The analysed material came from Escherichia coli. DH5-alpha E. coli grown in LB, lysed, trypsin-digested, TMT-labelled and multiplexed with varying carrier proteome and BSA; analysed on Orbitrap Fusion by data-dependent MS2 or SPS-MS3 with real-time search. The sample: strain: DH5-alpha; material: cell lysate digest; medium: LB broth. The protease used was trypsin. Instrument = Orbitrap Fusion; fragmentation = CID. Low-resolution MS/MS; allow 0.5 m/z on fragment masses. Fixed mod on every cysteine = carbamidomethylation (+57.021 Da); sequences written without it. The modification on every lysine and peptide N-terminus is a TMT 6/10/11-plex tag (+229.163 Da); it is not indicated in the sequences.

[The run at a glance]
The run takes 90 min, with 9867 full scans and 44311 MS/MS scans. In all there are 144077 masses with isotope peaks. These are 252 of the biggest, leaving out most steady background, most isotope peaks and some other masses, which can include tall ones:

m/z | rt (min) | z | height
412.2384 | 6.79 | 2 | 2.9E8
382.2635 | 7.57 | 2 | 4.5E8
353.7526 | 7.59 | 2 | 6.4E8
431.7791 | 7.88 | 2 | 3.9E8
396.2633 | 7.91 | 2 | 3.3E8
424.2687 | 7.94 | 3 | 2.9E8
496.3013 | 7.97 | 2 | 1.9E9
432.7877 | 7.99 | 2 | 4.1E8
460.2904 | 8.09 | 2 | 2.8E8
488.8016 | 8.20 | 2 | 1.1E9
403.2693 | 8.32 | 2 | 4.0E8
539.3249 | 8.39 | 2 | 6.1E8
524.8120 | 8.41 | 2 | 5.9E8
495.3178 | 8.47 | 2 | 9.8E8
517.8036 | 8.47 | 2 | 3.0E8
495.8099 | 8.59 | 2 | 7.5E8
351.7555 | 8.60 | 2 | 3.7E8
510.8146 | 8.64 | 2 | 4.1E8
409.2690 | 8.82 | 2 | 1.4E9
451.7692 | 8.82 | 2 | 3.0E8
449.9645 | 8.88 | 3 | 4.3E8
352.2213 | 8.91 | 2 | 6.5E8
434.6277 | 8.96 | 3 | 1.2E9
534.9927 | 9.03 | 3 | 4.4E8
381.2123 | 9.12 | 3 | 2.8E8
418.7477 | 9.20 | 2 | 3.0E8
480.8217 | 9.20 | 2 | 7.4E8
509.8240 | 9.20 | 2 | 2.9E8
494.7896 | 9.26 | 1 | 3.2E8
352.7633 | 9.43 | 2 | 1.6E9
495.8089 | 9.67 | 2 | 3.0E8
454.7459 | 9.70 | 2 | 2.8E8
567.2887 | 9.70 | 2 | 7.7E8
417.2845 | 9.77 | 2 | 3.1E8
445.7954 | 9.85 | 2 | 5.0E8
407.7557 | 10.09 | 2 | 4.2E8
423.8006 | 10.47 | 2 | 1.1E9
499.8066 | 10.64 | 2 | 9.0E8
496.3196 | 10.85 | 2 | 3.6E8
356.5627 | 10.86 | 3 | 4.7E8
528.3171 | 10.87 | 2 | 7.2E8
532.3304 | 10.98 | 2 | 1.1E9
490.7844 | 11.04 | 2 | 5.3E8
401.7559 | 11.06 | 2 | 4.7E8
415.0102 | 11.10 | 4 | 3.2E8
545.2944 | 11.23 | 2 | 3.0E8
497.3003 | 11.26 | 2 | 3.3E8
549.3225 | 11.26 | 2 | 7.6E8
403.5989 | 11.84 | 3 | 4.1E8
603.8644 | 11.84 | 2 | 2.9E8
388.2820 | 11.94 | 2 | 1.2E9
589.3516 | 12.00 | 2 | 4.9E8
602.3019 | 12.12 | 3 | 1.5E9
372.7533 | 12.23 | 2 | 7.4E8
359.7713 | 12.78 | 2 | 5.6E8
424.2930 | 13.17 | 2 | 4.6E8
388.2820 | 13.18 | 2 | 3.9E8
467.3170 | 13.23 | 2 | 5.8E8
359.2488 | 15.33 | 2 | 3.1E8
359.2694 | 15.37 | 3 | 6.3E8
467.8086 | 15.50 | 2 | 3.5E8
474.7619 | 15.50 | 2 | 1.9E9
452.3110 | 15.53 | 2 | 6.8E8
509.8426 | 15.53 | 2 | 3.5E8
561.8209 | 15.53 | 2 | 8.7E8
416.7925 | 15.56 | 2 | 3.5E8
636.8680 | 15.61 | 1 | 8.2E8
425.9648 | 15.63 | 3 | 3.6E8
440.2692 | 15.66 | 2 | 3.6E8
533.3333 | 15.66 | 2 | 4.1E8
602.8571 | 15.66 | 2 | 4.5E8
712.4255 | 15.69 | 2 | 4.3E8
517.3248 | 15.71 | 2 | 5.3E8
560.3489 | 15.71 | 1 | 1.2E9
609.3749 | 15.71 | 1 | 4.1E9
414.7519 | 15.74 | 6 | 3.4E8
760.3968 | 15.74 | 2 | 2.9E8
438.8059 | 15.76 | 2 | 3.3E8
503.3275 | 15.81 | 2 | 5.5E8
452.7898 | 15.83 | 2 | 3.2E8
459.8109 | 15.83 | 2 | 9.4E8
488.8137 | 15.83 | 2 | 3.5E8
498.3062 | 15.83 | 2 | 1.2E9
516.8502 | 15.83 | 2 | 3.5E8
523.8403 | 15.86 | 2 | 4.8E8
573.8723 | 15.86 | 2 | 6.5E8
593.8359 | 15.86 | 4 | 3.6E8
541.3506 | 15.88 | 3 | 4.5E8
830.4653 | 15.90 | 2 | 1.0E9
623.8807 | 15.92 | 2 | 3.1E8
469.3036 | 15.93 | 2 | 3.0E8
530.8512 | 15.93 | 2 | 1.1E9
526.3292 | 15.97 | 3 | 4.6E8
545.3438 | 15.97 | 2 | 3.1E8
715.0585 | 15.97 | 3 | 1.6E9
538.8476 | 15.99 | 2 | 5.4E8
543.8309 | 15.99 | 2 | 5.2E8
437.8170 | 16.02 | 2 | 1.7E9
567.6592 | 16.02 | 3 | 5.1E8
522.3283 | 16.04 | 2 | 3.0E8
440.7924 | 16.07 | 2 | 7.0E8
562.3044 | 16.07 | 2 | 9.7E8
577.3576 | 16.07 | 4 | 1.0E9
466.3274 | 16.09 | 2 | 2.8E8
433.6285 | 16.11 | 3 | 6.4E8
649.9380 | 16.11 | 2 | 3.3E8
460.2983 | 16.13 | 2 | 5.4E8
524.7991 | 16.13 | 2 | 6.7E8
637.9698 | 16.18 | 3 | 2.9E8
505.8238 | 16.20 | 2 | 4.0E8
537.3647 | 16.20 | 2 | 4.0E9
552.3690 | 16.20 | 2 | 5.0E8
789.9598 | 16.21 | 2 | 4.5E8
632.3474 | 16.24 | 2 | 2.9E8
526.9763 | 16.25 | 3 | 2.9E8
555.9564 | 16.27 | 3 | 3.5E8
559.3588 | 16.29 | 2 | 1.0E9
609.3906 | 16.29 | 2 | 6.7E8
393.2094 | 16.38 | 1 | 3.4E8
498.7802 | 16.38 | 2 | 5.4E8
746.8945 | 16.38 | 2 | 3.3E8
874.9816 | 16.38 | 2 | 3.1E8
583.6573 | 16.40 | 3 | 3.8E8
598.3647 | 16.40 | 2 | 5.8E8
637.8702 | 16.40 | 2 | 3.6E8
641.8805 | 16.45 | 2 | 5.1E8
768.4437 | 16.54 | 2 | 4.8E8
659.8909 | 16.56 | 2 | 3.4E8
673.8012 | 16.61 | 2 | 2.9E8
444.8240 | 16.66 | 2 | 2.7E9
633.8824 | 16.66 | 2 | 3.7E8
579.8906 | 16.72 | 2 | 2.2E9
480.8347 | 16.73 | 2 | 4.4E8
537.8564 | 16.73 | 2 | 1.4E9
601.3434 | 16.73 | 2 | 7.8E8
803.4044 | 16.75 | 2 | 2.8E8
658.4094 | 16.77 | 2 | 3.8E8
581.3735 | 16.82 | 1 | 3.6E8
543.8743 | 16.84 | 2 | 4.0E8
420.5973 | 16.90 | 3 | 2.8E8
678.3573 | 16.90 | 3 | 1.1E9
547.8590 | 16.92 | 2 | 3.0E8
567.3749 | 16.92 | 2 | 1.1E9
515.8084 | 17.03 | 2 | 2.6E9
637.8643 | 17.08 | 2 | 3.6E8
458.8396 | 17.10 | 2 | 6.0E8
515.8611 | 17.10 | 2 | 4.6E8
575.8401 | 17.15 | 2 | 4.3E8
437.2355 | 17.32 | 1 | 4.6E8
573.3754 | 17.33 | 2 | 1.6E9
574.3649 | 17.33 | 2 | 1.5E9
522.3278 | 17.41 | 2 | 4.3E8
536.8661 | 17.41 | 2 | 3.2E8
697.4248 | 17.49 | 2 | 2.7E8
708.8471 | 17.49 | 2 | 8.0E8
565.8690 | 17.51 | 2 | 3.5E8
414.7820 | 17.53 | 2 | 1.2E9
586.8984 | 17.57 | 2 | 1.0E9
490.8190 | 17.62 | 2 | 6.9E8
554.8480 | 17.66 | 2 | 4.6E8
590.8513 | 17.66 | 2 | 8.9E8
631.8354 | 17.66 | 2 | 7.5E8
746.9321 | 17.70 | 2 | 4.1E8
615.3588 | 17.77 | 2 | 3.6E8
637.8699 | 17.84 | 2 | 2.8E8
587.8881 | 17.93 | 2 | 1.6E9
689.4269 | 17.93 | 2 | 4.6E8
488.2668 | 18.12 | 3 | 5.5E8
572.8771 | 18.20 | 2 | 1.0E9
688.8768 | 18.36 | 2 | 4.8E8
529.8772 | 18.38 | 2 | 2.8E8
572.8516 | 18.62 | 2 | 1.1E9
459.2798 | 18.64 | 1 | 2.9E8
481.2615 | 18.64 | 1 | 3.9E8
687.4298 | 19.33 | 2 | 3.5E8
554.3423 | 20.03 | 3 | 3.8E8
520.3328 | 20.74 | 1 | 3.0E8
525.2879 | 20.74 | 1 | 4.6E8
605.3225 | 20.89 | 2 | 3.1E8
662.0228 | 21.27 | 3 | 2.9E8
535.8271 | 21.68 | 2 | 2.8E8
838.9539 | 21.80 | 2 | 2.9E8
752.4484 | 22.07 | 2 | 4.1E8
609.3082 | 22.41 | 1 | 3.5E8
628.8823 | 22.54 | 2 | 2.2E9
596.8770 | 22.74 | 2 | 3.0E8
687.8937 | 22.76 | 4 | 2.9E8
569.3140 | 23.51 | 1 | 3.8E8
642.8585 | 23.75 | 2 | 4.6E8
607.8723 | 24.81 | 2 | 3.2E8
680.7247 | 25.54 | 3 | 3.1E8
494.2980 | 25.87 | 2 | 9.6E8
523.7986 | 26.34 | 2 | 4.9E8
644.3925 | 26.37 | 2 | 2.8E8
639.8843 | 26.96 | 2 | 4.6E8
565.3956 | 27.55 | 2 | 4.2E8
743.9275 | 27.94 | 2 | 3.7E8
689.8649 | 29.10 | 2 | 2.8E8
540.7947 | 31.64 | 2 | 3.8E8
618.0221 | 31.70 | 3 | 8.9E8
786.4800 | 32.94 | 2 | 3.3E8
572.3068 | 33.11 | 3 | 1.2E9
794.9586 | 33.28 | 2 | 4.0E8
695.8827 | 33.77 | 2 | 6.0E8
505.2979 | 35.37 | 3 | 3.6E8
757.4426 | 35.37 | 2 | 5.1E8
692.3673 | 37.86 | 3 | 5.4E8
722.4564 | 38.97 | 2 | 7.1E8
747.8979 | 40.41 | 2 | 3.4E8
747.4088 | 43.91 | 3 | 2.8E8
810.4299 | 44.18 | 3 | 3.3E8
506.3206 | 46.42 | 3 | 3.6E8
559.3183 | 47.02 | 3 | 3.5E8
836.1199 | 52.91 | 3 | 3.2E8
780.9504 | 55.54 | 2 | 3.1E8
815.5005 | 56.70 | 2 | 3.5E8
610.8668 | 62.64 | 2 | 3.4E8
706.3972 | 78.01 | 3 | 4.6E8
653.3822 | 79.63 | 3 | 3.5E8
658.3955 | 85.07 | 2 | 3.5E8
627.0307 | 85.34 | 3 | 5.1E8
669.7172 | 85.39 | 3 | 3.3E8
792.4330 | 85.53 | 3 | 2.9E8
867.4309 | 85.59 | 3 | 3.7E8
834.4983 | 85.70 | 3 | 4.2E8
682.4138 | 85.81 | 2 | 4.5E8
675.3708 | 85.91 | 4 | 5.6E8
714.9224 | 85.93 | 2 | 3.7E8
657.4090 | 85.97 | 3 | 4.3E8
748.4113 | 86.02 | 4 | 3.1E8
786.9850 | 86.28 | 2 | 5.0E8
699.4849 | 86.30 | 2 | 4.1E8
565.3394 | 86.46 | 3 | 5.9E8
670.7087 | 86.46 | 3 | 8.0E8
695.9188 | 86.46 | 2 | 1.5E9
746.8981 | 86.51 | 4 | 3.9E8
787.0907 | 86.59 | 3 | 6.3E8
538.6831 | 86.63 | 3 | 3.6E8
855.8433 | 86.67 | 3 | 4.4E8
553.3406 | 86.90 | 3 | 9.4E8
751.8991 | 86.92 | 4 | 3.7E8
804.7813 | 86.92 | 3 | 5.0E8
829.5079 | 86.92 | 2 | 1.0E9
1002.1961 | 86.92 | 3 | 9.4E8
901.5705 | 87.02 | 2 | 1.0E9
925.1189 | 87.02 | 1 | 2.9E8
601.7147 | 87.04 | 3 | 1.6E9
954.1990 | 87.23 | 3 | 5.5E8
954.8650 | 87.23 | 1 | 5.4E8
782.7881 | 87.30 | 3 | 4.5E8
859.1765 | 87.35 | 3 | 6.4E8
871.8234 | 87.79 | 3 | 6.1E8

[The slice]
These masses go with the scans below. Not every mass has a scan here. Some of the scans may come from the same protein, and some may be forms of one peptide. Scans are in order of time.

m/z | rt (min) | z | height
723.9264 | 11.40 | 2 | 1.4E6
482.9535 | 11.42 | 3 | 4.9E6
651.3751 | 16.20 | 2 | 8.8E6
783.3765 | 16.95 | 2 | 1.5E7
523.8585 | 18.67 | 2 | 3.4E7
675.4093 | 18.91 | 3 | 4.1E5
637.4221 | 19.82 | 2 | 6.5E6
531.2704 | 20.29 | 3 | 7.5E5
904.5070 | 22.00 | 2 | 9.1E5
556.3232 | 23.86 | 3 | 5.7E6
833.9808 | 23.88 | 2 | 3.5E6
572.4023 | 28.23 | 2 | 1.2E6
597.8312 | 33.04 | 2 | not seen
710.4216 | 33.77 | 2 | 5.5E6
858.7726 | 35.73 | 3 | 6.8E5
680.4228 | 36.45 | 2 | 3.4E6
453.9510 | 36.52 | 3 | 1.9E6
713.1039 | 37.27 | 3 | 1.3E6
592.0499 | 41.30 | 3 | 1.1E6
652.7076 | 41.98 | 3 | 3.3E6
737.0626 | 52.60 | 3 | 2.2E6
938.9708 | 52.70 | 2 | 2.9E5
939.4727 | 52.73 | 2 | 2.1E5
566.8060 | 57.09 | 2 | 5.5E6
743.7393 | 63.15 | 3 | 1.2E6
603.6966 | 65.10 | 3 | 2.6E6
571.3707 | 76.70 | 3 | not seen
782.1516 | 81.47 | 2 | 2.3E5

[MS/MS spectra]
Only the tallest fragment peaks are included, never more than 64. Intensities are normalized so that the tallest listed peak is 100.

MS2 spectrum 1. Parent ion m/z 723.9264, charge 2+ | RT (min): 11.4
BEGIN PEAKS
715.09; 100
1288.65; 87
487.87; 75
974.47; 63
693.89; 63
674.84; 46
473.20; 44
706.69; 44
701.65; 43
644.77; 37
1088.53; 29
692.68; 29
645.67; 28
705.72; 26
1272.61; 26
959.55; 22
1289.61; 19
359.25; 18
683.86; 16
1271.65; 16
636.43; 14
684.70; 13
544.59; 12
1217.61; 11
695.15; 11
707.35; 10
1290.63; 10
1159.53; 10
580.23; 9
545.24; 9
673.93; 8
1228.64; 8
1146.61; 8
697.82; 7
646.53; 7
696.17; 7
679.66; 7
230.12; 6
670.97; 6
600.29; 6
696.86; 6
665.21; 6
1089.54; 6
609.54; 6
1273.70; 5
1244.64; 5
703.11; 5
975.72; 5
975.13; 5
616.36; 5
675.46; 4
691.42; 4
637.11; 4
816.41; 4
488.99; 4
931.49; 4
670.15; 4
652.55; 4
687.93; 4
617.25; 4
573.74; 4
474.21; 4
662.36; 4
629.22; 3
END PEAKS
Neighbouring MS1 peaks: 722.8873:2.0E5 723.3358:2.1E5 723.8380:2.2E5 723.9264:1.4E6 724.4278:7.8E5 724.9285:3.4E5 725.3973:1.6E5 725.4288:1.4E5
Explained peaks: 359.25 (y3), 974.47 (y6), 1146.61 (y8), 573.74 (y8++), 473.20 (b3), 959.55 (b5), 1088.53 (b6), 1159.53 (b7), 580.23 (b7++), 1272.61 (b8), 600.29 (y5-NH3), 931.49 (a5), 1244.64 (a8), 487.87 (y6++ or y4), 545.24 (y7++ or b6++), 715.09 (prec-H2O++), 474.21 (b3 iso1), 1273.70 (b8 iso1)
Matches:
1. AGDKEEAIR (99%)
Source protein: Multiphosphoryl transfer protein (fruB, P69812)

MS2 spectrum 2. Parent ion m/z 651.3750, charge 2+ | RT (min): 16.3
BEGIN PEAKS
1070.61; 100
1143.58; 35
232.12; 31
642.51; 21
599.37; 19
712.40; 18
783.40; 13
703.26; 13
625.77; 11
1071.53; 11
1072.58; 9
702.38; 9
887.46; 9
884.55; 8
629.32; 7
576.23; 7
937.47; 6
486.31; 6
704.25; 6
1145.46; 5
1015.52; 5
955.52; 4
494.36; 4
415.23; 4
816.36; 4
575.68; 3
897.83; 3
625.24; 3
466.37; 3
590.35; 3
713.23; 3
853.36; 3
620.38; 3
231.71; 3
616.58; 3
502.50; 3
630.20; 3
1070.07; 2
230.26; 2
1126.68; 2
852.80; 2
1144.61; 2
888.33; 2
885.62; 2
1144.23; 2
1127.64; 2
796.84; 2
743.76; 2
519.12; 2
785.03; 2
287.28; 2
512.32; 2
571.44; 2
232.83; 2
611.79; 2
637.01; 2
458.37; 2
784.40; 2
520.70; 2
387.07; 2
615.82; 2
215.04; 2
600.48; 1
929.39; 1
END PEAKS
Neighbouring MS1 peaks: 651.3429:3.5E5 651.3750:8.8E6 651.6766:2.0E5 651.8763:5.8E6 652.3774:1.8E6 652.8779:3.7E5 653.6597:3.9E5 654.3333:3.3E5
Explained peaks: 232.12 (y2), 590.35 (y6), 703.26 (y7), 816.36 (y8), 887.46 (y9), 1015.52 (y10), 415.23 (b2), 486.31 (b3), 599.37 (b4), 712.40 (b5), 783.40 (b6), 884.55 (b7), 955.52 (b8), 1070.61 (b9), 937.47 (b8-H2O), 642.51 (prec-H2O++), 600.48 (b4 iso1), 704.25 (y7 iso1), 713.23 (b5 iso1), 784.40 (b6 iso1), 885.62 (b7 iso1), 888.33 (y9 iso1), 1071.53 (b9 iso1)
Matches:
1. GQAIIATADGR (99%)
Source protein: Murein hydrolase activator NlpD (nlpD, P0ADA3)

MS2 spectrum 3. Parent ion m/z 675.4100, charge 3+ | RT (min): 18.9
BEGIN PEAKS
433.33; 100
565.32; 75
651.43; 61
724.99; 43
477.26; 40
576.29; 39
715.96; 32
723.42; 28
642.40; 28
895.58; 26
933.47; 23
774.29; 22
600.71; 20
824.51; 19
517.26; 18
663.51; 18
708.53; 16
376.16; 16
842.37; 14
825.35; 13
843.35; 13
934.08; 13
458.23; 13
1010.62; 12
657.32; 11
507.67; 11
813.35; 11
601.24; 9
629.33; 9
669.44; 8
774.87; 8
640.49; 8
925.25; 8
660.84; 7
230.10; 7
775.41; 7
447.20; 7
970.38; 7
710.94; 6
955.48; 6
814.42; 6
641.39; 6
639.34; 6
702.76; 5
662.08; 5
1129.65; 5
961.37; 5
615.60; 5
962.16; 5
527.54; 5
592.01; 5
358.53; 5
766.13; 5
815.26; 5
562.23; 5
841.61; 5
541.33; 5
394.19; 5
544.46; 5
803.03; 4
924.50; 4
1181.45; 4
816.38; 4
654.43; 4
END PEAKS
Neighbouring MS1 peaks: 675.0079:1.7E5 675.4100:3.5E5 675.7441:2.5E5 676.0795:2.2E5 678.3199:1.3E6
Explained peaks: 376.16 (y1), 477.26 (y2), 576.29 (y3), 723.42 (y4), 824.51 (y5), 895.58 (y6), 1010.62 (y7), 394.19 (b3++), 458.23 (b5++), 507.67 (b6++), 1129.65 (b7), 565.32 (b7++), 600.71 (b8++), 651.43 (b9++), 724.99 (b10++), 774.29 (b11++), 642.40 (b9-H2O++), 715.96 (b10-H2O++)
Matches:
1. KEAGAVDATFVTK (99%)
Source protein: Multiphosphoryl transfer protein (fruB, P69812)

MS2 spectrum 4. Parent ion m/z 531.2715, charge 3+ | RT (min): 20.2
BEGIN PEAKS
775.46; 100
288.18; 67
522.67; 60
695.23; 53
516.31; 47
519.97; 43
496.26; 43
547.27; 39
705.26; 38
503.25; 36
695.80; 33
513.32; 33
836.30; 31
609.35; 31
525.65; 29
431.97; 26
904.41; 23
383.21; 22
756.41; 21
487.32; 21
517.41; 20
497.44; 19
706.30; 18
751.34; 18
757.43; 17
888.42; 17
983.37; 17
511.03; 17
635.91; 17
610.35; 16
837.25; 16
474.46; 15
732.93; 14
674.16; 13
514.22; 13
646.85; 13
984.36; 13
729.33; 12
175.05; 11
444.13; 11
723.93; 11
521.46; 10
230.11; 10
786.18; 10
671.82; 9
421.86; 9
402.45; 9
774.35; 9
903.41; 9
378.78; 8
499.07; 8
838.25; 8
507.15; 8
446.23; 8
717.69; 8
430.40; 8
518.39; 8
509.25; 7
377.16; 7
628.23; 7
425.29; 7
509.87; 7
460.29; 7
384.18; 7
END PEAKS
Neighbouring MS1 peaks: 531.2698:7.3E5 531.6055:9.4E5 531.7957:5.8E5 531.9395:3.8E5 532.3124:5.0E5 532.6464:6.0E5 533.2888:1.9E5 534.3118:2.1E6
Explained peaks: 175.05 (y1), 383.21 (y3), 496.26 (y4), 609.35 (y5), 756.41 (y6), 378.78 (y6++), 444.13 (y7++), 509.25 (y8++), 705.26 (b4), 836.30 (b5), 983.37 (b6), 384.18 (y3 iso1), 497.44 (y4 iso1), 610.35 (y5 iso1), 706.30 (b4 iso1), 837.25 (b5 iso1), 984.36 (b6 iso1)
Matches:
1. GECEMFIIHAR (99%)
Source protein: tRNA-dihydrouridine(20/20a) synthase (dusA, Q8X5V6)

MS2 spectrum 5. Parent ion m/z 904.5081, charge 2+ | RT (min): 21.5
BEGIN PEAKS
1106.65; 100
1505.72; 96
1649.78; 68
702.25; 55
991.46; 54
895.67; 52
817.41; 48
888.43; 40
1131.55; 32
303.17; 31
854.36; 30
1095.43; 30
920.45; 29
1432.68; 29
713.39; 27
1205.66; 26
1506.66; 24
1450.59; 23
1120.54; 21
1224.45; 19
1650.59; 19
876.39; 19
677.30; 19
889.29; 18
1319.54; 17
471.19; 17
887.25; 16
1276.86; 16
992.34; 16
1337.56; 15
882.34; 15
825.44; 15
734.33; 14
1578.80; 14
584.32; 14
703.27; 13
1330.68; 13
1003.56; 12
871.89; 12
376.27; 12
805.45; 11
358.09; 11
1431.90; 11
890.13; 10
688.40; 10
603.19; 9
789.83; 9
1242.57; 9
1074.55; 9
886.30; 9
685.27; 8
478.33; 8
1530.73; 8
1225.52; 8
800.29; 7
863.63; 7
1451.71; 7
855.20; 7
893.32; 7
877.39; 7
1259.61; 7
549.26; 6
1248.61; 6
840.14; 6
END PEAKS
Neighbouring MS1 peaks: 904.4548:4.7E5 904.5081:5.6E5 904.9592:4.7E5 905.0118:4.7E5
Explained peaks: 376.27 (y1), 688.40 (y4), 817.41 (y5), 888.43 (y6), 1003.56 (y7), 1074.55 (y8), 1131.55 (y9), 1259.61 (y10), 1330.68 (y11), 478.33 (b2), 549.26 (b3), 677.30 (b4), 734.33 (b5), 805.45 (b6), 920.45 (b7), 991.46 (b8), 1120.54 (b9), 1248.61 (b10), 1319.54 (b11), 1432.68 (b12), 800.29 (y5-NH3), 1242.57 (y10-NH3), 895.67 (prec-H2O++), 889.29 (y6 iso1), 992.34 (b8 iso1)
Matches:
1. FTAQGADAEQALK (99%)
Source protein: Multiphosphoryl transfer protein (fruB, P69812)

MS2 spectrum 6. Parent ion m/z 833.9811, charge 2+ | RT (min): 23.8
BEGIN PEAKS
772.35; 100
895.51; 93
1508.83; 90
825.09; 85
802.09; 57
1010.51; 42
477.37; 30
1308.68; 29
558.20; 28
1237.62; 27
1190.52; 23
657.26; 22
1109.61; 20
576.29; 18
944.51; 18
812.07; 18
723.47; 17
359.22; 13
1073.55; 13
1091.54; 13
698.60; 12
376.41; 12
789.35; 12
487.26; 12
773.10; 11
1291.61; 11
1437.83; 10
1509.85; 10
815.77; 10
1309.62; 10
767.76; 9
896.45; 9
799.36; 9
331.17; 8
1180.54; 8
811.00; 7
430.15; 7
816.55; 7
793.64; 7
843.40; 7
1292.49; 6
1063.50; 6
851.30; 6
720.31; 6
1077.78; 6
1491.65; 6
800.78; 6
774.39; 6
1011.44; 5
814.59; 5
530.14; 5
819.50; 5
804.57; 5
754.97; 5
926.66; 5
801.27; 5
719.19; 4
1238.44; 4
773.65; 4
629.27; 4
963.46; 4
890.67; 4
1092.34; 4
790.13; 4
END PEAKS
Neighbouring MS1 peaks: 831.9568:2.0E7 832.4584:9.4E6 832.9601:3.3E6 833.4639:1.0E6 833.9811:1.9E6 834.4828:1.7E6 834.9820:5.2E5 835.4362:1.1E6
Against scan 3, the neutral mass is about 357.26 Da lighter. Recurring here: scan 3's y1, y2, y3, y4, y6 and y7. Shifted by that mass: scan 3's b7 to 772.35 (b6 here).
Explained peaks: 376.41 (y1), 477.37 (y2), 576.29 (y3), 723.47 (y4), 895.51 (y6), 1010.51 (y7), 1109.61 (y8), 1180.54 (y9), 1237.62 (y10), 1308.68 (y11), 359.22 (b1), 430.15 (b2), 487.26 (b3), 558.20 (b4), 657.26 (b5), 772.35 (b6), 843.40 (b7), 944.51 (b8), 1091.54 (b9), 1190.52 (b10), 1291.61 (b11), 1073.55 (b9-H2O), 331.17 (a1), 530.14 (a4), 629.27 (a5), 1063.50 (a9), 825.09 (prec-H2O++), 896.45 (y6 iso1), 1011.44 (y7 iso1), 1092.34 (b9 iso1), 1238.44 (y10 iso1), 1292.49 (b11 iso1), 1309.62 (y11 iso1)
Matches:
1. EAGAVDATFVTK (99%)
Source protein: Multiphosphoryl transfer protein (fruB, P69812)

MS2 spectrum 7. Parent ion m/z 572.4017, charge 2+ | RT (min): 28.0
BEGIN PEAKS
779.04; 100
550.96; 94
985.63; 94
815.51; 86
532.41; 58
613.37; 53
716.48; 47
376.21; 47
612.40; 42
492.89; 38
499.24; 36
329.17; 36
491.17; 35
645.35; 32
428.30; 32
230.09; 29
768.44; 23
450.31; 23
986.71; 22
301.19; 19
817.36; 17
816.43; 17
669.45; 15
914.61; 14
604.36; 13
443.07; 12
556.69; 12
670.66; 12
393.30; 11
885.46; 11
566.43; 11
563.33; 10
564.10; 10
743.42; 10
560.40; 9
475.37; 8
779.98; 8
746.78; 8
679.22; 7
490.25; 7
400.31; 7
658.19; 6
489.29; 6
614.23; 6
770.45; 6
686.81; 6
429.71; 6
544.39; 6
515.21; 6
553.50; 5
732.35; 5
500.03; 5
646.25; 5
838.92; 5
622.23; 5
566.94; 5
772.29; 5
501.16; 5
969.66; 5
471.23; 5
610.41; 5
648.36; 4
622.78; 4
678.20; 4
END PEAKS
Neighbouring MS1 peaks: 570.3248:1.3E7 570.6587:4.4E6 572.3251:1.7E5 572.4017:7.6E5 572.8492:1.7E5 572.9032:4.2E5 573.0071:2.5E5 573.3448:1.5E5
Explained peaks: 376.21 (y1), 475.37 (y2), 532.41 (y3), 645.35 (y4), 716.48 (y5), 815.51 (y6), 329.17 (b1), 428.30 (b2), 499.24 (b3), 612.40 (b4), 669.45 (b5), 768.44 (b6), 515.21 (y3-NH3), 301.19 (a1), 400.31 (a2), 471.23 (a3), 563.33 (prec-H2O++), 646.25 (y4 iso1), 816.43 (y6 iso1)
Matches:
1. VVALGVK (99%)
Source protein: Multiphosphoryl transfer protein (fruB, P69812)

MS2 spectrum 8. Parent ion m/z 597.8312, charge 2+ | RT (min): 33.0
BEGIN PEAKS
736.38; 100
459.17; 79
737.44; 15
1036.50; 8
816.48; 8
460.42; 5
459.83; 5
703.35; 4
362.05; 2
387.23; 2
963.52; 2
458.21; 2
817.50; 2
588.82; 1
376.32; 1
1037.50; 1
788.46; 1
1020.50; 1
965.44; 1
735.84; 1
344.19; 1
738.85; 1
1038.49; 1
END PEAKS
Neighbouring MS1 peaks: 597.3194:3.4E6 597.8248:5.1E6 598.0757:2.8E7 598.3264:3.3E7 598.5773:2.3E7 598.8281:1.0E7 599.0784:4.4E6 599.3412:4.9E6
Explained peaks: 736.38 (y6), 344.19 (b2), 459.17 (b3), 703.35 (b5), 816.48 (b6), 963.52 (b7), 1020.50 (b8), 362.05 (y3-NH3), 737.44 (y6 iso1), 817.50 (b6 iso1)
Matches:
1. GGDPFIFGR (99%)
Source protein: Siroheme synthase (cysG, P0AEA9)

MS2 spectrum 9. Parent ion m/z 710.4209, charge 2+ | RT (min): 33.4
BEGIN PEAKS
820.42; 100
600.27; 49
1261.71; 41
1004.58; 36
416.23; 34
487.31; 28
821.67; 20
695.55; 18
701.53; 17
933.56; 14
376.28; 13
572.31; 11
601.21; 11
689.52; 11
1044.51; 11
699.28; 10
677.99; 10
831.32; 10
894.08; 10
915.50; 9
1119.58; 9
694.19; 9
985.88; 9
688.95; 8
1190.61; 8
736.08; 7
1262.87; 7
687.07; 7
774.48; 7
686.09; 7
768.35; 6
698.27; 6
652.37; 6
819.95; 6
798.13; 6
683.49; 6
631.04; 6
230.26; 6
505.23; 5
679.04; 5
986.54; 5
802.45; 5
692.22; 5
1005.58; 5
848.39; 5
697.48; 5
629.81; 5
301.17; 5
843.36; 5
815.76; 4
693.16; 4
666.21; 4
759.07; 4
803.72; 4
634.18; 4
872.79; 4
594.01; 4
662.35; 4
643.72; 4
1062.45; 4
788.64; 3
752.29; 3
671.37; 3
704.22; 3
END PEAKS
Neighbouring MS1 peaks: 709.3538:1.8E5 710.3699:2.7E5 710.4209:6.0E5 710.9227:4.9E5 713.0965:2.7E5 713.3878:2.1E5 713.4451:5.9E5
Explained peaks: 376.28 (y1), 505.23 (y2), 652.37 (y3), 820.42 (y5), 933.56 (y6), 1004.58 (y7), 1119.58 (y8), 301.17 (b1), 416.23 (b2), 600.27 (b4), 697.48 (b5), 768.35 (b6), 915.50 (b7), 1044.51 (b8), 802.45 (y5-H2O), 986.54 (y7-H2O), 572.31 (a4), 487.31 (b3 or y2-H2O), 701.53 (prec-H2O++), 601.21 (b4 iso1), 1005.58 (y7 iso1)
Matches:
1. ADALPAFEK (99%)
Source protein: Glycine betaine-binding protein YehZ (yehZ, P33362)

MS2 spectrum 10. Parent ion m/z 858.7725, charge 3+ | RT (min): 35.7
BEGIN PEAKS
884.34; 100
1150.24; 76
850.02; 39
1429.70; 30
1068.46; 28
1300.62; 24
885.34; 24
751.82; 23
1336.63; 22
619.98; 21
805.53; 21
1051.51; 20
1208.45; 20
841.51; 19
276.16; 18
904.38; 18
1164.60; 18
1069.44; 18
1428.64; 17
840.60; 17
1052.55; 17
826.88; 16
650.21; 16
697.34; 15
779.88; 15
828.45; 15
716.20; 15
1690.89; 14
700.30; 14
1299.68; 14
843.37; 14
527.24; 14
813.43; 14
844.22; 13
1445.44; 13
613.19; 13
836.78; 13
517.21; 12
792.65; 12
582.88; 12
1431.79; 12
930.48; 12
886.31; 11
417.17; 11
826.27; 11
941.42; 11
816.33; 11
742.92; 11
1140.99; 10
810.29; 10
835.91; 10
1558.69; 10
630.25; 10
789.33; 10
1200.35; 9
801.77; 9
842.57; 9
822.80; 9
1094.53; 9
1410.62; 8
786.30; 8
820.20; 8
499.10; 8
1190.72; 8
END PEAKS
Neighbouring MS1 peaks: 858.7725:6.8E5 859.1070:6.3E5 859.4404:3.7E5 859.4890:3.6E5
Explained peaks: 276.16 (y2), 650.21 (y6), 884.34 (y8), 499.10 (y9++), 1068.46 (y10), 619.98 (y12++), 1410.62 (y14), 835.91 (y16++), 716.20 (b4), 904.38 (b6), 1051.51 (b7), 1164.60 (b8), 1336.63 (b10), 789.33 (b13++), 1690.89 (b14), 1150.24 (b20++), 826.88 (y16-H2O++), 786.30 (b5-NH3), 1140.99 (b20-H2O++), 885.34 (y8 iso1), 1052.55 (b7 iso1), 1069.44 (y10 iso1)
Matches:
1. EQQTSTFLGN(deam)GIAIPHGTTDTR (95%)
Source protein: Multiphosphoryl transfer protein (fruB, P69812)

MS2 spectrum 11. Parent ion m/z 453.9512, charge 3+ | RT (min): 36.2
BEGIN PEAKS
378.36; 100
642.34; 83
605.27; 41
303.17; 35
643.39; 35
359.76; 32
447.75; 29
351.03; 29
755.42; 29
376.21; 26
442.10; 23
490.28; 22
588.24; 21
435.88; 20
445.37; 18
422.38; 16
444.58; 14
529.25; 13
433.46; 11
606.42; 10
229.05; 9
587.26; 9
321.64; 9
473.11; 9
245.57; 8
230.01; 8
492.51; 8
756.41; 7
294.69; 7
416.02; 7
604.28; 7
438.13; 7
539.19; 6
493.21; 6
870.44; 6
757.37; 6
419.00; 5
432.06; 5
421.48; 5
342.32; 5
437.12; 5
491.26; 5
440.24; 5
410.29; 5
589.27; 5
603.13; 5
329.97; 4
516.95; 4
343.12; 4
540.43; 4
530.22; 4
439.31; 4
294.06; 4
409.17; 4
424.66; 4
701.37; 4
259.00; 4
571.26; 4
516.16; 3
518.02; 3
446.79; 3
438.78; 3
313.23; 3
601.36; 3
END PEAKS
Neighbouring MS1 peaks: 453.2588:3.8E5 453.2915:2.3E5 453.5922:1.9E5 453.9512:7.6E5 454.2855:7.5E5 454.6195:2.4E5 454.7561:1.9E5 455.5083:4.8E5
Explained peaks: 376.21 (y1), 490.28 (y2), 605.27 (y3), 303.17 (y3++), 359.76 (y4++), 529.25 (b3), 642.34 (b4), 321.64 (b4++), 755.42 (b5), 378.36 (b5++), 870.44 (b6), 435.88 (b6++), 587.26 (y3-H2O), 588.24 (y3-NH3), 473.11 (y6++ or y2-NH3), 491.26 (y2 iso1), 589.27 (y3-NH3 iso1), 606.42 (y3 iso1), 643.39 (b4 iso1), 756.41 (b5 iso1)
Matches:
1. ADLLLDNK (99%)
Source protein: Multiphosphoryl transfer protein (fruB, P69812)

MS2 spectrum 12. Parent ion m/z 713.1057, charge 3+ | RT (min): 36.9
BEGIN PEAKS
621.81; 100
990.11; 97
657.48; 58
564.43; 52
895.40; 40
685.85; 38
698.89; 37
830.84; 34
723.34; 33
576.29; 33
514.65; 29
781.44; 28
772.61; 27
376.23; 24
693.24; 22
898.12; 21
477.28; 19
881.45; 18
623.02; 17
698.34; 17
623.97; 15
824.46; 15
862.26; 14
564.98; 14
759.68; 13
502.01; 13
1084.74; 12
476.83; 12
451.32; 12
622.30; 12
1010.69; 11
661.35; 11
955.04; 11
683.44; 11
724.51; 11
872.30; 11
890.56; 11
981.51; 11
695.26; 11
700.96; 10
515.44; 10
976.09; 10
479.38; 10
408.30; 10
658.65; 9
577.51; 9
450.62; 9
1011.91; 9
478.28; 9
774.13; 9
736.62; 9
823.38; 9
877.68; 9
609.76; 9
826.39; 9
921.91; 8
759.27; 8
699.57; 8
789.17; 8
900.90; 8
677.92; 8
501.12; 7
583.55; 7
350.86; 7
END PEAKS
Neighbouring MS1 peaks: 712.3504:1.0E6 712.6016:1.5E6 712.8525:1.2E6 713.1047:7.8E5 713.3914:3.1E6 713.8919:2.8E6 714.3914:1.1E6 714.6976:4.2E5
Relative to scan 3, the neutral mass is about 113.09 Da heavier. Shared peaks include scan 3's y1, y2, y3, y4, y5 and y6. Shifted by that mass, divided by the ion's charge: that scan's b6++ to 564.43 (b7++ here), b7++ to 621.81 (b8++ here), b8++ to 657.48 (b9++ here), b10++ to 781.44 (b11++ here), b11++ to 830.84 (b12++ here).
Explained peaks: 376.23 (y1), 477.28 (y2), 576.29 (y3), 723.34 (y4), 824.46 (y5), 895.40 (y6), 898.12 (y13++), 350.86 (b2++), 479.38 (b5++), 564.43 (b7++), 621.81 (b8++), 657.48 (b9++), 781.44 (b11++), 830.84 (b12++), 881.45 (b13++), 683.44 (b2-NH3), 698.89 (b10-H2O++), 724.51 (y4 iso1)
Matches:
1. LKEAGAVDATFVTK (99%)
Source protein: Multiphosphoryl transfer protein (fruB, P69812)

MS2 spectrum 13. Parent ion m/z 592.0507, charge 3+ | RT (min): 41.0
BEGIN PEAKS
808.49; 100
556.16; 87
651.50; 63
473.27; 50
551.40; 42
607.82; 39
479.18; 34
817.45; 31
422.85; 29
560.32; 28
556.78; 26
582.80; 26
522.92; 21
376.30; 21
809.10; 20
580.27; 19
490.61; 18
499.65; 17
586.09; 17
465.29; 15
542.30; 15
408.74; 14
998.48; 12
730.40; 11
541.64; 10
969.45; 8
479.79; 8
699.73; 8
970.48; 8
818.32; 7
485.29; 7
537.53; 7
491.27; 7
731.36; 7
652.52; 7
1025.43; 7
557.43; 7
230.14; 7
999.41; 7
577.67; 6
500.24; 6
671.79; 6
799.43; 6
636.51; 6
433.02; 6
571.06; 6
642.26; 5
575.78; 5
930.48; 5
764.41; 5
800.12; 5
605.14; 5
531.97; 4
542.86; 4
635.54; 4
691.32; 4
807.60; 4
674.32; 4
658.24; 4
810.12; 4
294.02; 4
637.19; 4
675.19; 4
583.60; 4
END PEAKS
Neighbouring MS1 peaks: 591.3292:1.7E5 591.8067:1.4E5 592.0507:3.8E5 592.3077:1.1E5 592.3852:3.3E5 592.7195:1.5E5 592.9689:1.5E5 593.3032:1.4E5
Explained peaks: 376.30 (y1), 473.27 (y2), 560.32 (y3), 730.40 (y5), 817.45 (y6), 930.48 (y7), 422.85 (b3++), 479.18 (b4++), 522.92 (b5++), 551.40 (b6++), 607.82 (b7++), 651.50 (b8++), 699.73 (b9++), 799.43 (y6-H2O), 542.30 (y3-H2O or b6-H2O++), 818.32 (y6 iso1)
Matches:
1. KAWLSGLSPK (99%)
Source protein: tRNA-dihydrouridine(20/20a) synthase (dusA, Q8X5V6)

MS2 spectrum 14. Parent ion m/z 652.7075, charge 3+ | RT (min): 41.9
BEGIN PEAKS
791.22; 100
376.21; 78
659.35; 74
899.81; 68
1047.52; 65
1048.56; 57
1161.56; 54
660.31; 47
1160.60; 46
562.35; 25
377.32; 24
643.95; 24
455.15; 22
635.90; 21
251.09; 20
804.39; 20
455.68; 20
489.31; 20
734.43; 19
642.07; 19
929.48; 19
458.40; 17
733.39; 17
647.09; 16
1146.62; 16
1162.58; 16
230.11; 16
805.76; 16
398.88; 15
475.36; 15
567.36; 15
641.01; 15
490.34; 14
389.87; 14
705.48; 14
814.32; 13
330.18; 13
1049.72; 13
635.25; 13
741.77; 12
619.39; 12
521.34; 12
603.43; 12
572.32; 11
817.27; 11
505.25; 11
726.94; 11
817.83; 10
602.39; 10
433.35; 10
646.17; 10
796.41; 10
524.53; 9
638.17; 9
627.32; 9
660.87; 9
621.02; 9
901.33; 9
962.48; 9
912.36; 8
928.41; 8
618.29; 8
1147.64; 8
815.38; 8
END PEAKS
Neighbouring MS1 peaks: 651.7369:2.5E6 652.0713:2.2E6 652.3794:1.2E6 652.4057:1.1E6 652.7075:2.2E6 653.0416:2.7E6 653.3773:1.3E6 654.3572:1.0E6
Explained peaks: 376.21 (y1), 562.35 (y3), 659.35 (y4), 330.18 (y4++), 796.41 (y5), 398.88 (y5++), 455.15 (y6++), 618.29 (b3), 705.48 (b4), 804.39 (b5), 1047.52 (b7), 524.53 (b7++), 1160.60 (b8), 791.22 (b12++), 505.25 (y2 or b2), 377.32 (y1 iso1)
Matches:
1. FQLSVQDIHPGEK (99%)
Source protein: Multiphosphoryl transfer protein (fruB, P69812)

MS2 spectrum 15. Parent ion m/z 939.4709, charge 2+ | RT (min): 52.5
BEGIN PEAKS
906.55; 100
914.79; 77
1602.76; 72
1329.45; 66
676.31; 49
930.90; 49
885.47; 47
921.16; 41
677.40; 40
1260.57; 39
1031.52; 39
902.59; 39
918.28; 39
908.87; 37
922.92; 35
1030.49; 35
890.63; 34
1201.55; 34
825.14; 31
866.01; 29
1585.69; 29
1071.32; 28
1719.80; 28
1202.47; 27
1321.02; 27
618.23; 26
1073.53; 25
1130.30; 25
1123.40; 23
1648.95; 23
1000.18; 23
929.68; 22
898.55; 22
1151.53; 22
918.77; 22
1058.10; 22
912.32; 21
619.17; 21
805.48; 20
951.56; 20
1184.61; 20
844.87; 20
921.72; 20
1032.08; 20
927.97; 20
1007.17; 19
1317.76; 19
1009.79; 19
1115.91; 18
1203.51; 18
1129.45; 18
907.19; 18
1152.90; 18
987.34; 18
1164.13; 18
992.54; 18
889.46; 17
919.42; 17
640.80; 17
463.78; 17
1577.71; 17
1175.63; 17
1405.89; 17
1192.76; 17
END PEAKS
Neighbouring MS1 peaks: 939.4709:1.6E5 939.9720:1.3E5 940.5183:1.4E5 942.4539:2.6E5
Explained peaks: 618.23 (y5), 1073.53 (y9), 1577.71 (y13), 676.31 (b4), 805.48 (b5), 1031.52 (b7), 1260.57 (b9), 1602.76 (b12), 1184.61 (y10-H2O), 1585.69 (b12-NH3), 930.90 (prec-H2O++)
Matches:
1. AMEDQ(deam)IINDLNDTR (95%)
Source protein: Anaerobic ribonucleoside-triphosphate reductase-activating protein (nrdG, P0A9N9)

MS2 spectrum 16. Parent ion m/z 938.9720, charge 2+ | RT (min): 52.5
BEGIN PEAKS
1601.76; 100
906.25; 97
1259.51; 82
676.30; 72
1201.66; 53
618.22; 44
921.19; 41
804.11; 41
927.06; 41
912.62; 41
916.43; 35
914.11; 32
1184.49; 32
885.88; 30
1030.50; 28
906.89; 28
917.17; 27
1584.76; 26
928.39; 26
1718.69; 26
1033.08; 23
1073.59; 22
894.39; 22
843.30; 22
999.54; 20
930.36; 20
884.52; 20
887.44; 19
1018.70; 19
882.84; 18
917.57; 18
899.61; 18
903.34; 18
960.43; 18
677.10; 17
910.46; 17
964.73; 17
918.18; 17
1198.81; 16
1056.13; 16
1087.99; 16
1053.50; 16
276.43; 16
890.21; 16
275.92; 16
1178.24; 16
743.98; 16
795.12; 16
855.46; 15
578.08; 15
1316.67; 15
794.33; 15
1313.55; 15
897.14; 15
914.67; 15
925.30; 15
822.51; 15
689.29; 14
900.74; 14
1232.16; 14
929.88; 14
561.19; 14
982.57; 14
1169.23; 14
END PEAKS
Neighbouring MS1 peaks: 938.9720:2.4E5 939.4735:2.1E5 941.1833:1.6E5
Against scan 15, this peptide measures about 1.00 Da lighter. Recurring here: that scan's b4, y5 and y9.
Explained peaks: 275.92 (y2), 618.22 (y5), 960.43 (y8), 1073.59 (y9), 1201.66 (y10), 1316.67 (y11), 561.19 (b3), 676.30 (b4), 804.11 (b5), 917.17 (b6), 1030.50 (b7), 1259.51 (b9), 1601.76 (b12), 1584.76 (b12-NH3), 929.88 (prec-H2O++), 677.10 (b4 iso1)
Matches:
1. AMEDQIINDLNDTR (99%)
Source protein: Anaerobic ribonucleoside-triphosphate reductase-activating protein (nrdG, P0A9N9)

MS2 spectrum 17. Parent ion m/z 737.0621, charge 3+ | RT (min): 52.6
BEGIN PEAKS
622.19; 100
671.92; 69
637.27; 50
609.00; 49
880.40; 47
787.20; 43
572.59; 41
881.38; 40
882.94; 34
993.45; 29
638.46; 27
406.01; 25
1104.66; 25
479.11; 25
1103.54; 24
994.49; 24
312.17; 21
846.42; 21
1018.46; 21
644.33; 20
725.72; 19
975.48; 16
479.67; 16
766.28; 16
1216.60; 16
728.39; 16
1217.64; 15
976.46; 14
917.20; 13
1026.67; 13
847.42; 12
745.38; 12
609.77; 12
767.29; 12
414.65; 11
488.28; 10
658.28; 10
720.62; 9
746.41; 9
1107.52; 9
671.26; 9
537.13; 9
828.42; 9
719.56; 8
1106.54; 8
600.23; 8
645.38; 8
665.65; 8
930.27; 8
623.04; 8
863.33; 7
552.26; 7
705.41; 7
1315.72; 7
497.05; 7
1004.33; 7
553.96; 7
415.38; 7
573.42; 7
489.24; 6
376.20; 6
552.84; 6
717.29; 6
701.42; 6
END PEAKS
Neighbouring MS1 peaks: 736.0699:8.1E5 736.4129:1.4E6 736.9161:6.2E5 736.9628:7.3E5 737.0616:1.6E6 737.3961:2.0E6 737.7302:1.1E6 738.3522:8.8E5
Explained peaks: 312.17 (y2), 637.27 (y5), 766.28 (y6), 880.40 (y7), 993.45 (y8), 1106.54 (y9), 553.96 (y9++), 644.33 (b4), 745.38 (b5), 846.42 (b6), 975.48 (b7), 1103.54 (b8), 552.26 (b8++), 1216.60 (b9), 609.00 (b9++), 665.65 (b10++), 787.20 (b12++), 1018.46 (b16++), 863.33 (y7-NH3), 828.42 (b6-H2O), 882.94 (b14-H2O++), 717.29 (a5), 488.28 (y8-H2O++ or b7++), 638.46 (y5 iso1), 645.38 (b4 iso1), 847.42 (b6 iso1)
Matches:
1. AITETTEQLINEPLDHR (99%)
Source protein: Siroheme synthase (cysG, P0AEA9)

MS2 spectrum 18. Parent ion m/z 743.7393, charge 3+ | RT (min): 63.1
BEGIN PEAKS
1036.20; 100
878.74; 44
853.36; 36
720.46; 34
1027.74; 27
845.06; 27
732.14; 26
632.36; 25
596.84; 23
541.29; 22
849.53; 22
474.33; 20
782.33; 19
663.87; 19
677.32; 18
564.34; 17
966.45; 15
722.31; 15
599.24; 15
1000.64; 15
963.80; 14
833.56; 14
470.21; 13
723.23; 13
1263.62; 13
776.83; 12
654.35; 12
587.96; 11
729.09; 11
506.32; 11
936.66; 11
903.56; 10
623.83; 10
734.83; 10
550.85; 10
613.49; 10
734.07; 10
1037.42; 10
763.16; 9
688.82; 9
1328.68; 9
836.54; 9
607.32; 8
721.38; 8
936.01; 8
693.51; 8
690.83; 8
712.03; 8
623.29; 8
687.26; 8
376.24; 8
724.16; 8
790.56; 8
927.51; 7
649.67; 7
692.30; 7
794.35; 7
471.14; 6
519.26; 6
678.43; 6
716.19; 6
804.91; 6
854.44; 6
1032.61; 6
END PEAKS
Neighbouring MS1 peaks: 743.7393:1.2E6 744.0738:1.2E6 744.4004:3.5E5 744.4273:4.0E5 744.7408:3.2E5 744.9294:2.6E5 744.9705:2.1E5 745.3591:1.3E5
Explained peaks: 470.21 (y4), 541.29 (y5), 654.35 (y6), 782.33 (y7), 853.36 (y8), 966.45 (y9), 519.26 (y10++), 690.83 (y13++), 506.32 (b2), 607.32 (b3), 720.46 (b4), 849.53 (b5), 1263.62 (b9), 632.36 (b9++), 688.82 (b10++), 845.06 (b13++), 623.29 (b9-H2O++), 721.38 (b4 iso1), 854.44 (y8 iso1)
Matches:
1. YITIENNDALAQLAGHTR (99%)
Source protein: Fumarate and nitrate reduction regulatory protein (fnr, P0A9E7)

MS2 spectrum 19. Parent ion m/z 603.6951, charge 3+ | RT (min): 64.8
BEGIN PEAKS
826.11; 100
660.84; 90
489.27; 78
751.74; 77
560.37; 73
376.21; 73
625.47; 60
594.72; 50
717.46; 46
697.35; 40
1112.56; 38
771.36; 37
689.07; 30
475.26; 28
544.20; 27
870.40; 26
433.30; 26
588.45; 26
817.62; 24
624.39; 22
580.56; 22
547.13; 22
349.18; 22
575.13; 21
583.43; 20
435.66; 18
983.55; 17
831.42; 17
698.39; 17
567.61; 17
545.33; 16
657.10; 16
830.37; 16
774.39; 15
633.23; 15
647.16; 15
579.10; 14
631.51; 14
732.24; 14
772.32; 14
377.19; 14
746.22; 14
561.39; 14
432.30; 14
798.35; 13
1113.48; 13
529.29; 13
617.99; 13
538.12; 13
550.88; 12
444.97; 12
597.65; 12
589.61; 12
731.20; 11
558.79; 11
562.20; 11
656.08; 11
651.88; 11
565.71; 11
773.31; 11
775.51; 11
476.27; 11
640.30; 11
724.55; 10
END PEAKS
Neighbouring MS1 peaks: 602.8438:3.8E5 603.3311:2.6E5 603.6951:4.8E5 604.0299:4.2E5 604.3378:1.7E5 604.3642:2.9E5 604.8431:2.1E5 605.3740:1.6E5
Explained peaks: 376.21 (y1), 489.27 (y2), 560.37 (y3), 697.35 (y4), 349.18 (y4++), 633.23 (y9++), 544.20 (b4), 771.36 (b6), 870.40 (b7), 435.66 (b7++), 983.55 (b8), 1112.56 (b9), 625.47 (b10++), 660.84 (b11++), 717.46 (b12++), 651.88 (b11-H2O++), 597.65 (prec-H2O+++), 377.19 (y1 iso1), 561.39 (y3 iso1), 698.39 (y4 iso1), 772.32 (b6 iso1), 1113.48 (b9 iso1)
Matches:
1. AGADINVLEHALK (99%)
Source protein: tRNA-dihydrouridine(20/20a) synthase (dusA, Q8X5V6)

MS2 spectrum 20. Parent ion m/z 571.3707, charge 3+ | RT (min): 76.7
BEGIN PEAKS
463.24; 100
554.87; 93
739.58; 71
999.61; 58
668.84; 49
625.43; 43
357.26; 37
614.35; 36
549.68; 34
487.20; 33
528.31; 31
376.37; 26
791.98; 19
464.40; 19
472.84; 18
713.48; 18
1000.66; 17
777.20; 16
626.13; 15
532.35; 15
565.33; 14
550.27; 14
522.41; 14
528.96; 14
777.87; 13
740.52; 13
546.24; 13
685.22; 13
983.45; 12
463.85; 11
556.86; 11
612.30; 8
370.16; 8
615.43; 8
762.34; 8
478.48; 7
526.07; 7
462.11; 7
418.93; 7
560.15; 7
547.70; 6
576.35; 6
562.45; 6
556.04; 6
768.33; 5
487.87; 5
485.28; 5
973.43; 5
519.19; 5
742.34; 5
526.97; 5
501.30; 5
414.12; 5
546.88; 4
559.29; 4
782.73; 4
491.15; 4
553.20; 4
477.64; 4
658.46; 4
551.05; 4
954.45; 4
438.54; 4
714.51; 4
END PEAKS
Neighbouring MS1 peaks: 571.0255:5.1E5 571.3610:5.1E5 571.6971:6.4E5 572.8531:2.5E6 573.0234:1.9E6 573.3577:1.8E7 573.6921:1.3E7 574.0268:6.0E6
Explained peaks: 376.37 (y1), 463.24 (y2), 576.35 (y3), 713.48 (y4), 357.26 (y4++), 487.20 (y6++), 739.58 (b5), 999.61 (b7), 625.43 (b9++), 668.84 (b10++), 714.51 (y4 iso1), 740.52 (b5 iso1), 1000.66 (b7 iso1)
Matches:
1. IIVLAPYHISK (99%)
Source protein: Transcriptional regulator GadE (gadE, P63206)

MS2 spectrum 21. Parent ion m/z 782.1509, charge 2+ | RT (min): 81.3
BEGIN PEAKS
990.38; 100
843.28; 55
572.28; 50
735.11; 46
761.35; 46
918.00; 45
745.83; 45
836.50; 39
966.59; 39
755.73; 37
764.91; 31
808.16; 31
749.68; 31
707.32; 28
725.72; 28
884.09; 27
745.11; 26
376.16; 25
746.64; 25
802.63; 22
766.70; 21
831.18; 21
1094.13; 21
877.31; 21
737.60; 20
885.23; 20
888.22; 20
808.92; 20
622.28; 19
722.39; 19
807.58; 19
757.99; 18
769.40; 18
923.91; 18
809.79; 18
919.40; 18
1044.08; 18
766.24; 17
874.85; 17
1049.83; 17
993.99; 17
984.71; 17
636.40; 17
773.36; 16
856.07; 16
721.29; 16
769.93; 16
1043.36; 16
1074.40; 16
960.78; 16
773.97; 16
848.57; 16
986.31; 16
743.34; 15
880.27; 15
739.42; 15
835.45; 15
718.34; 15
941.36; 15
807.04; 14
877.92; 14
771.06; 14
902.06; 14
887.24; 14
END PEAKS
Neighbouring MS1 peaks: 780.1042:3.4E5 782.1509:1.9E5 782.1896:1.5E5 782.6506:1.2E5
Explained peaks: nothing assigned
Matches: not identified

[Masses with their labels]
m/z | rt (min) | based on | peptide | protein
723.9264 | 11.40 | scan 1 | AGDKEEAIR | fruB
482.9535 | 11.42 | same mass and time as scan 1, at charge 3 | AGDKEEAIR | fruB
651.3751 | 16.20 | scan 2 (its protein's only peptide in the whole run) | GQAIIATADGR | nlpD (rests on one peptide)
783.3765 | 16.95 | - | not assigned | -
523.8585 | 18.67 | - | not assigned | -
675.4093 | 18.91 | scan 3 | KEAGAVDATFVTK | fruB
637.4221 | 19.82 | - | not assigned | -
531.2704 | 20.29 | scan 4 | GECEMFIIHAR | dusA
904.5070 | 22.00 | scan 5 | FTAQGADAEQALK | fruB
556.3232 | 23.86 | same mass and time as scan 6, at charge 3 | EAGAVDATFVTK | fruB
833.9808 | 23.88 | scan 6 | EAGAVDATFVTK | fruB
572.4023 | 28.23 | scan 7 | VVALGVK | fruB
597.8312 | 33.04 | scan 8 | GGDPFIFGR | cysG
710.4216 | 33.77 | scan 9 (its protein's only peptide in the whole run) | ADALPAFEK | yehZ (rests on one peptide)
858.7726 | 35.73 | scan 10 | EQQTSTFLGN(deam)GIAIPHGTTDTR | fruB
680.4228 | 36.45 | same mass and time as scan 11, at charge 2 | ADLLLDNK | fruB
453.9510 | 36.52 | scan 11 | ADLLLDNK | fruB
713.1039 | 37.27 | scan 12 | LKEAGAVDATFVTK | fruB
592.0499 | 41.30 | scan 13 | KAWLSGLSPK | dusA
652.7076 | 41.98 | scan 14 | FQLSVQDIHPGEK | fruB
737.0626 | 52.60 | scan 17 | AITETTEQLINEPLDHR | cysG
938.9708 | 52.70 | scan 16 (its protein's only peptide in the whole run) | AMEDQIINDLNDTR | nrdG (rests on one peptide)
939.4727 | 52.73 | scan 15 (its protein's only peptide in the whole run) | AMEDQ(deam)IINDLNDTR | nrdG (rests on one peptide)
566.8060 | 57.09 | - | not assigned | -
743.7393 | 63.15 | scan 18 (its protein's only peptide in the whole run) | YITIENNDALAQLAGHTR | fnr (rests on one peptide)
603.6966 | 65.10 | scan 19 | AGADINVLEHALK | dusA
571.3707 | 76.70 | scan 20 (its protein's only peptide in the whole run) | IIVLAPYHISK | gadE (rests on one peptide)
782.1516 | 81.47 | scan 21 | not assigned | -

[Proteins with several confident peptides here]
- Scans 1, 3, 5, 6, 7, 10, 11, 12 and 14: 9 peptides of Multiphosphoryl transfer protein (fruB, P69812). These scans cover residues 2-23, 47-68, 175-188, 252-259, 337-343 and 350-362 of its 376 residues.
- Scans 4, 13 and 19: 3 peptides of tRNA-dihydrouridine(20/20a) synthase (dusA, Q8X5V6). These scans cover residues 178-198 and 327-339 of its 345 residues.
- Scans 8 and 17: 2 peptides of Siroheme synthase (cysG, P0AEA9). These scans cover residues 199-215 and 301-309 of its 457 residues.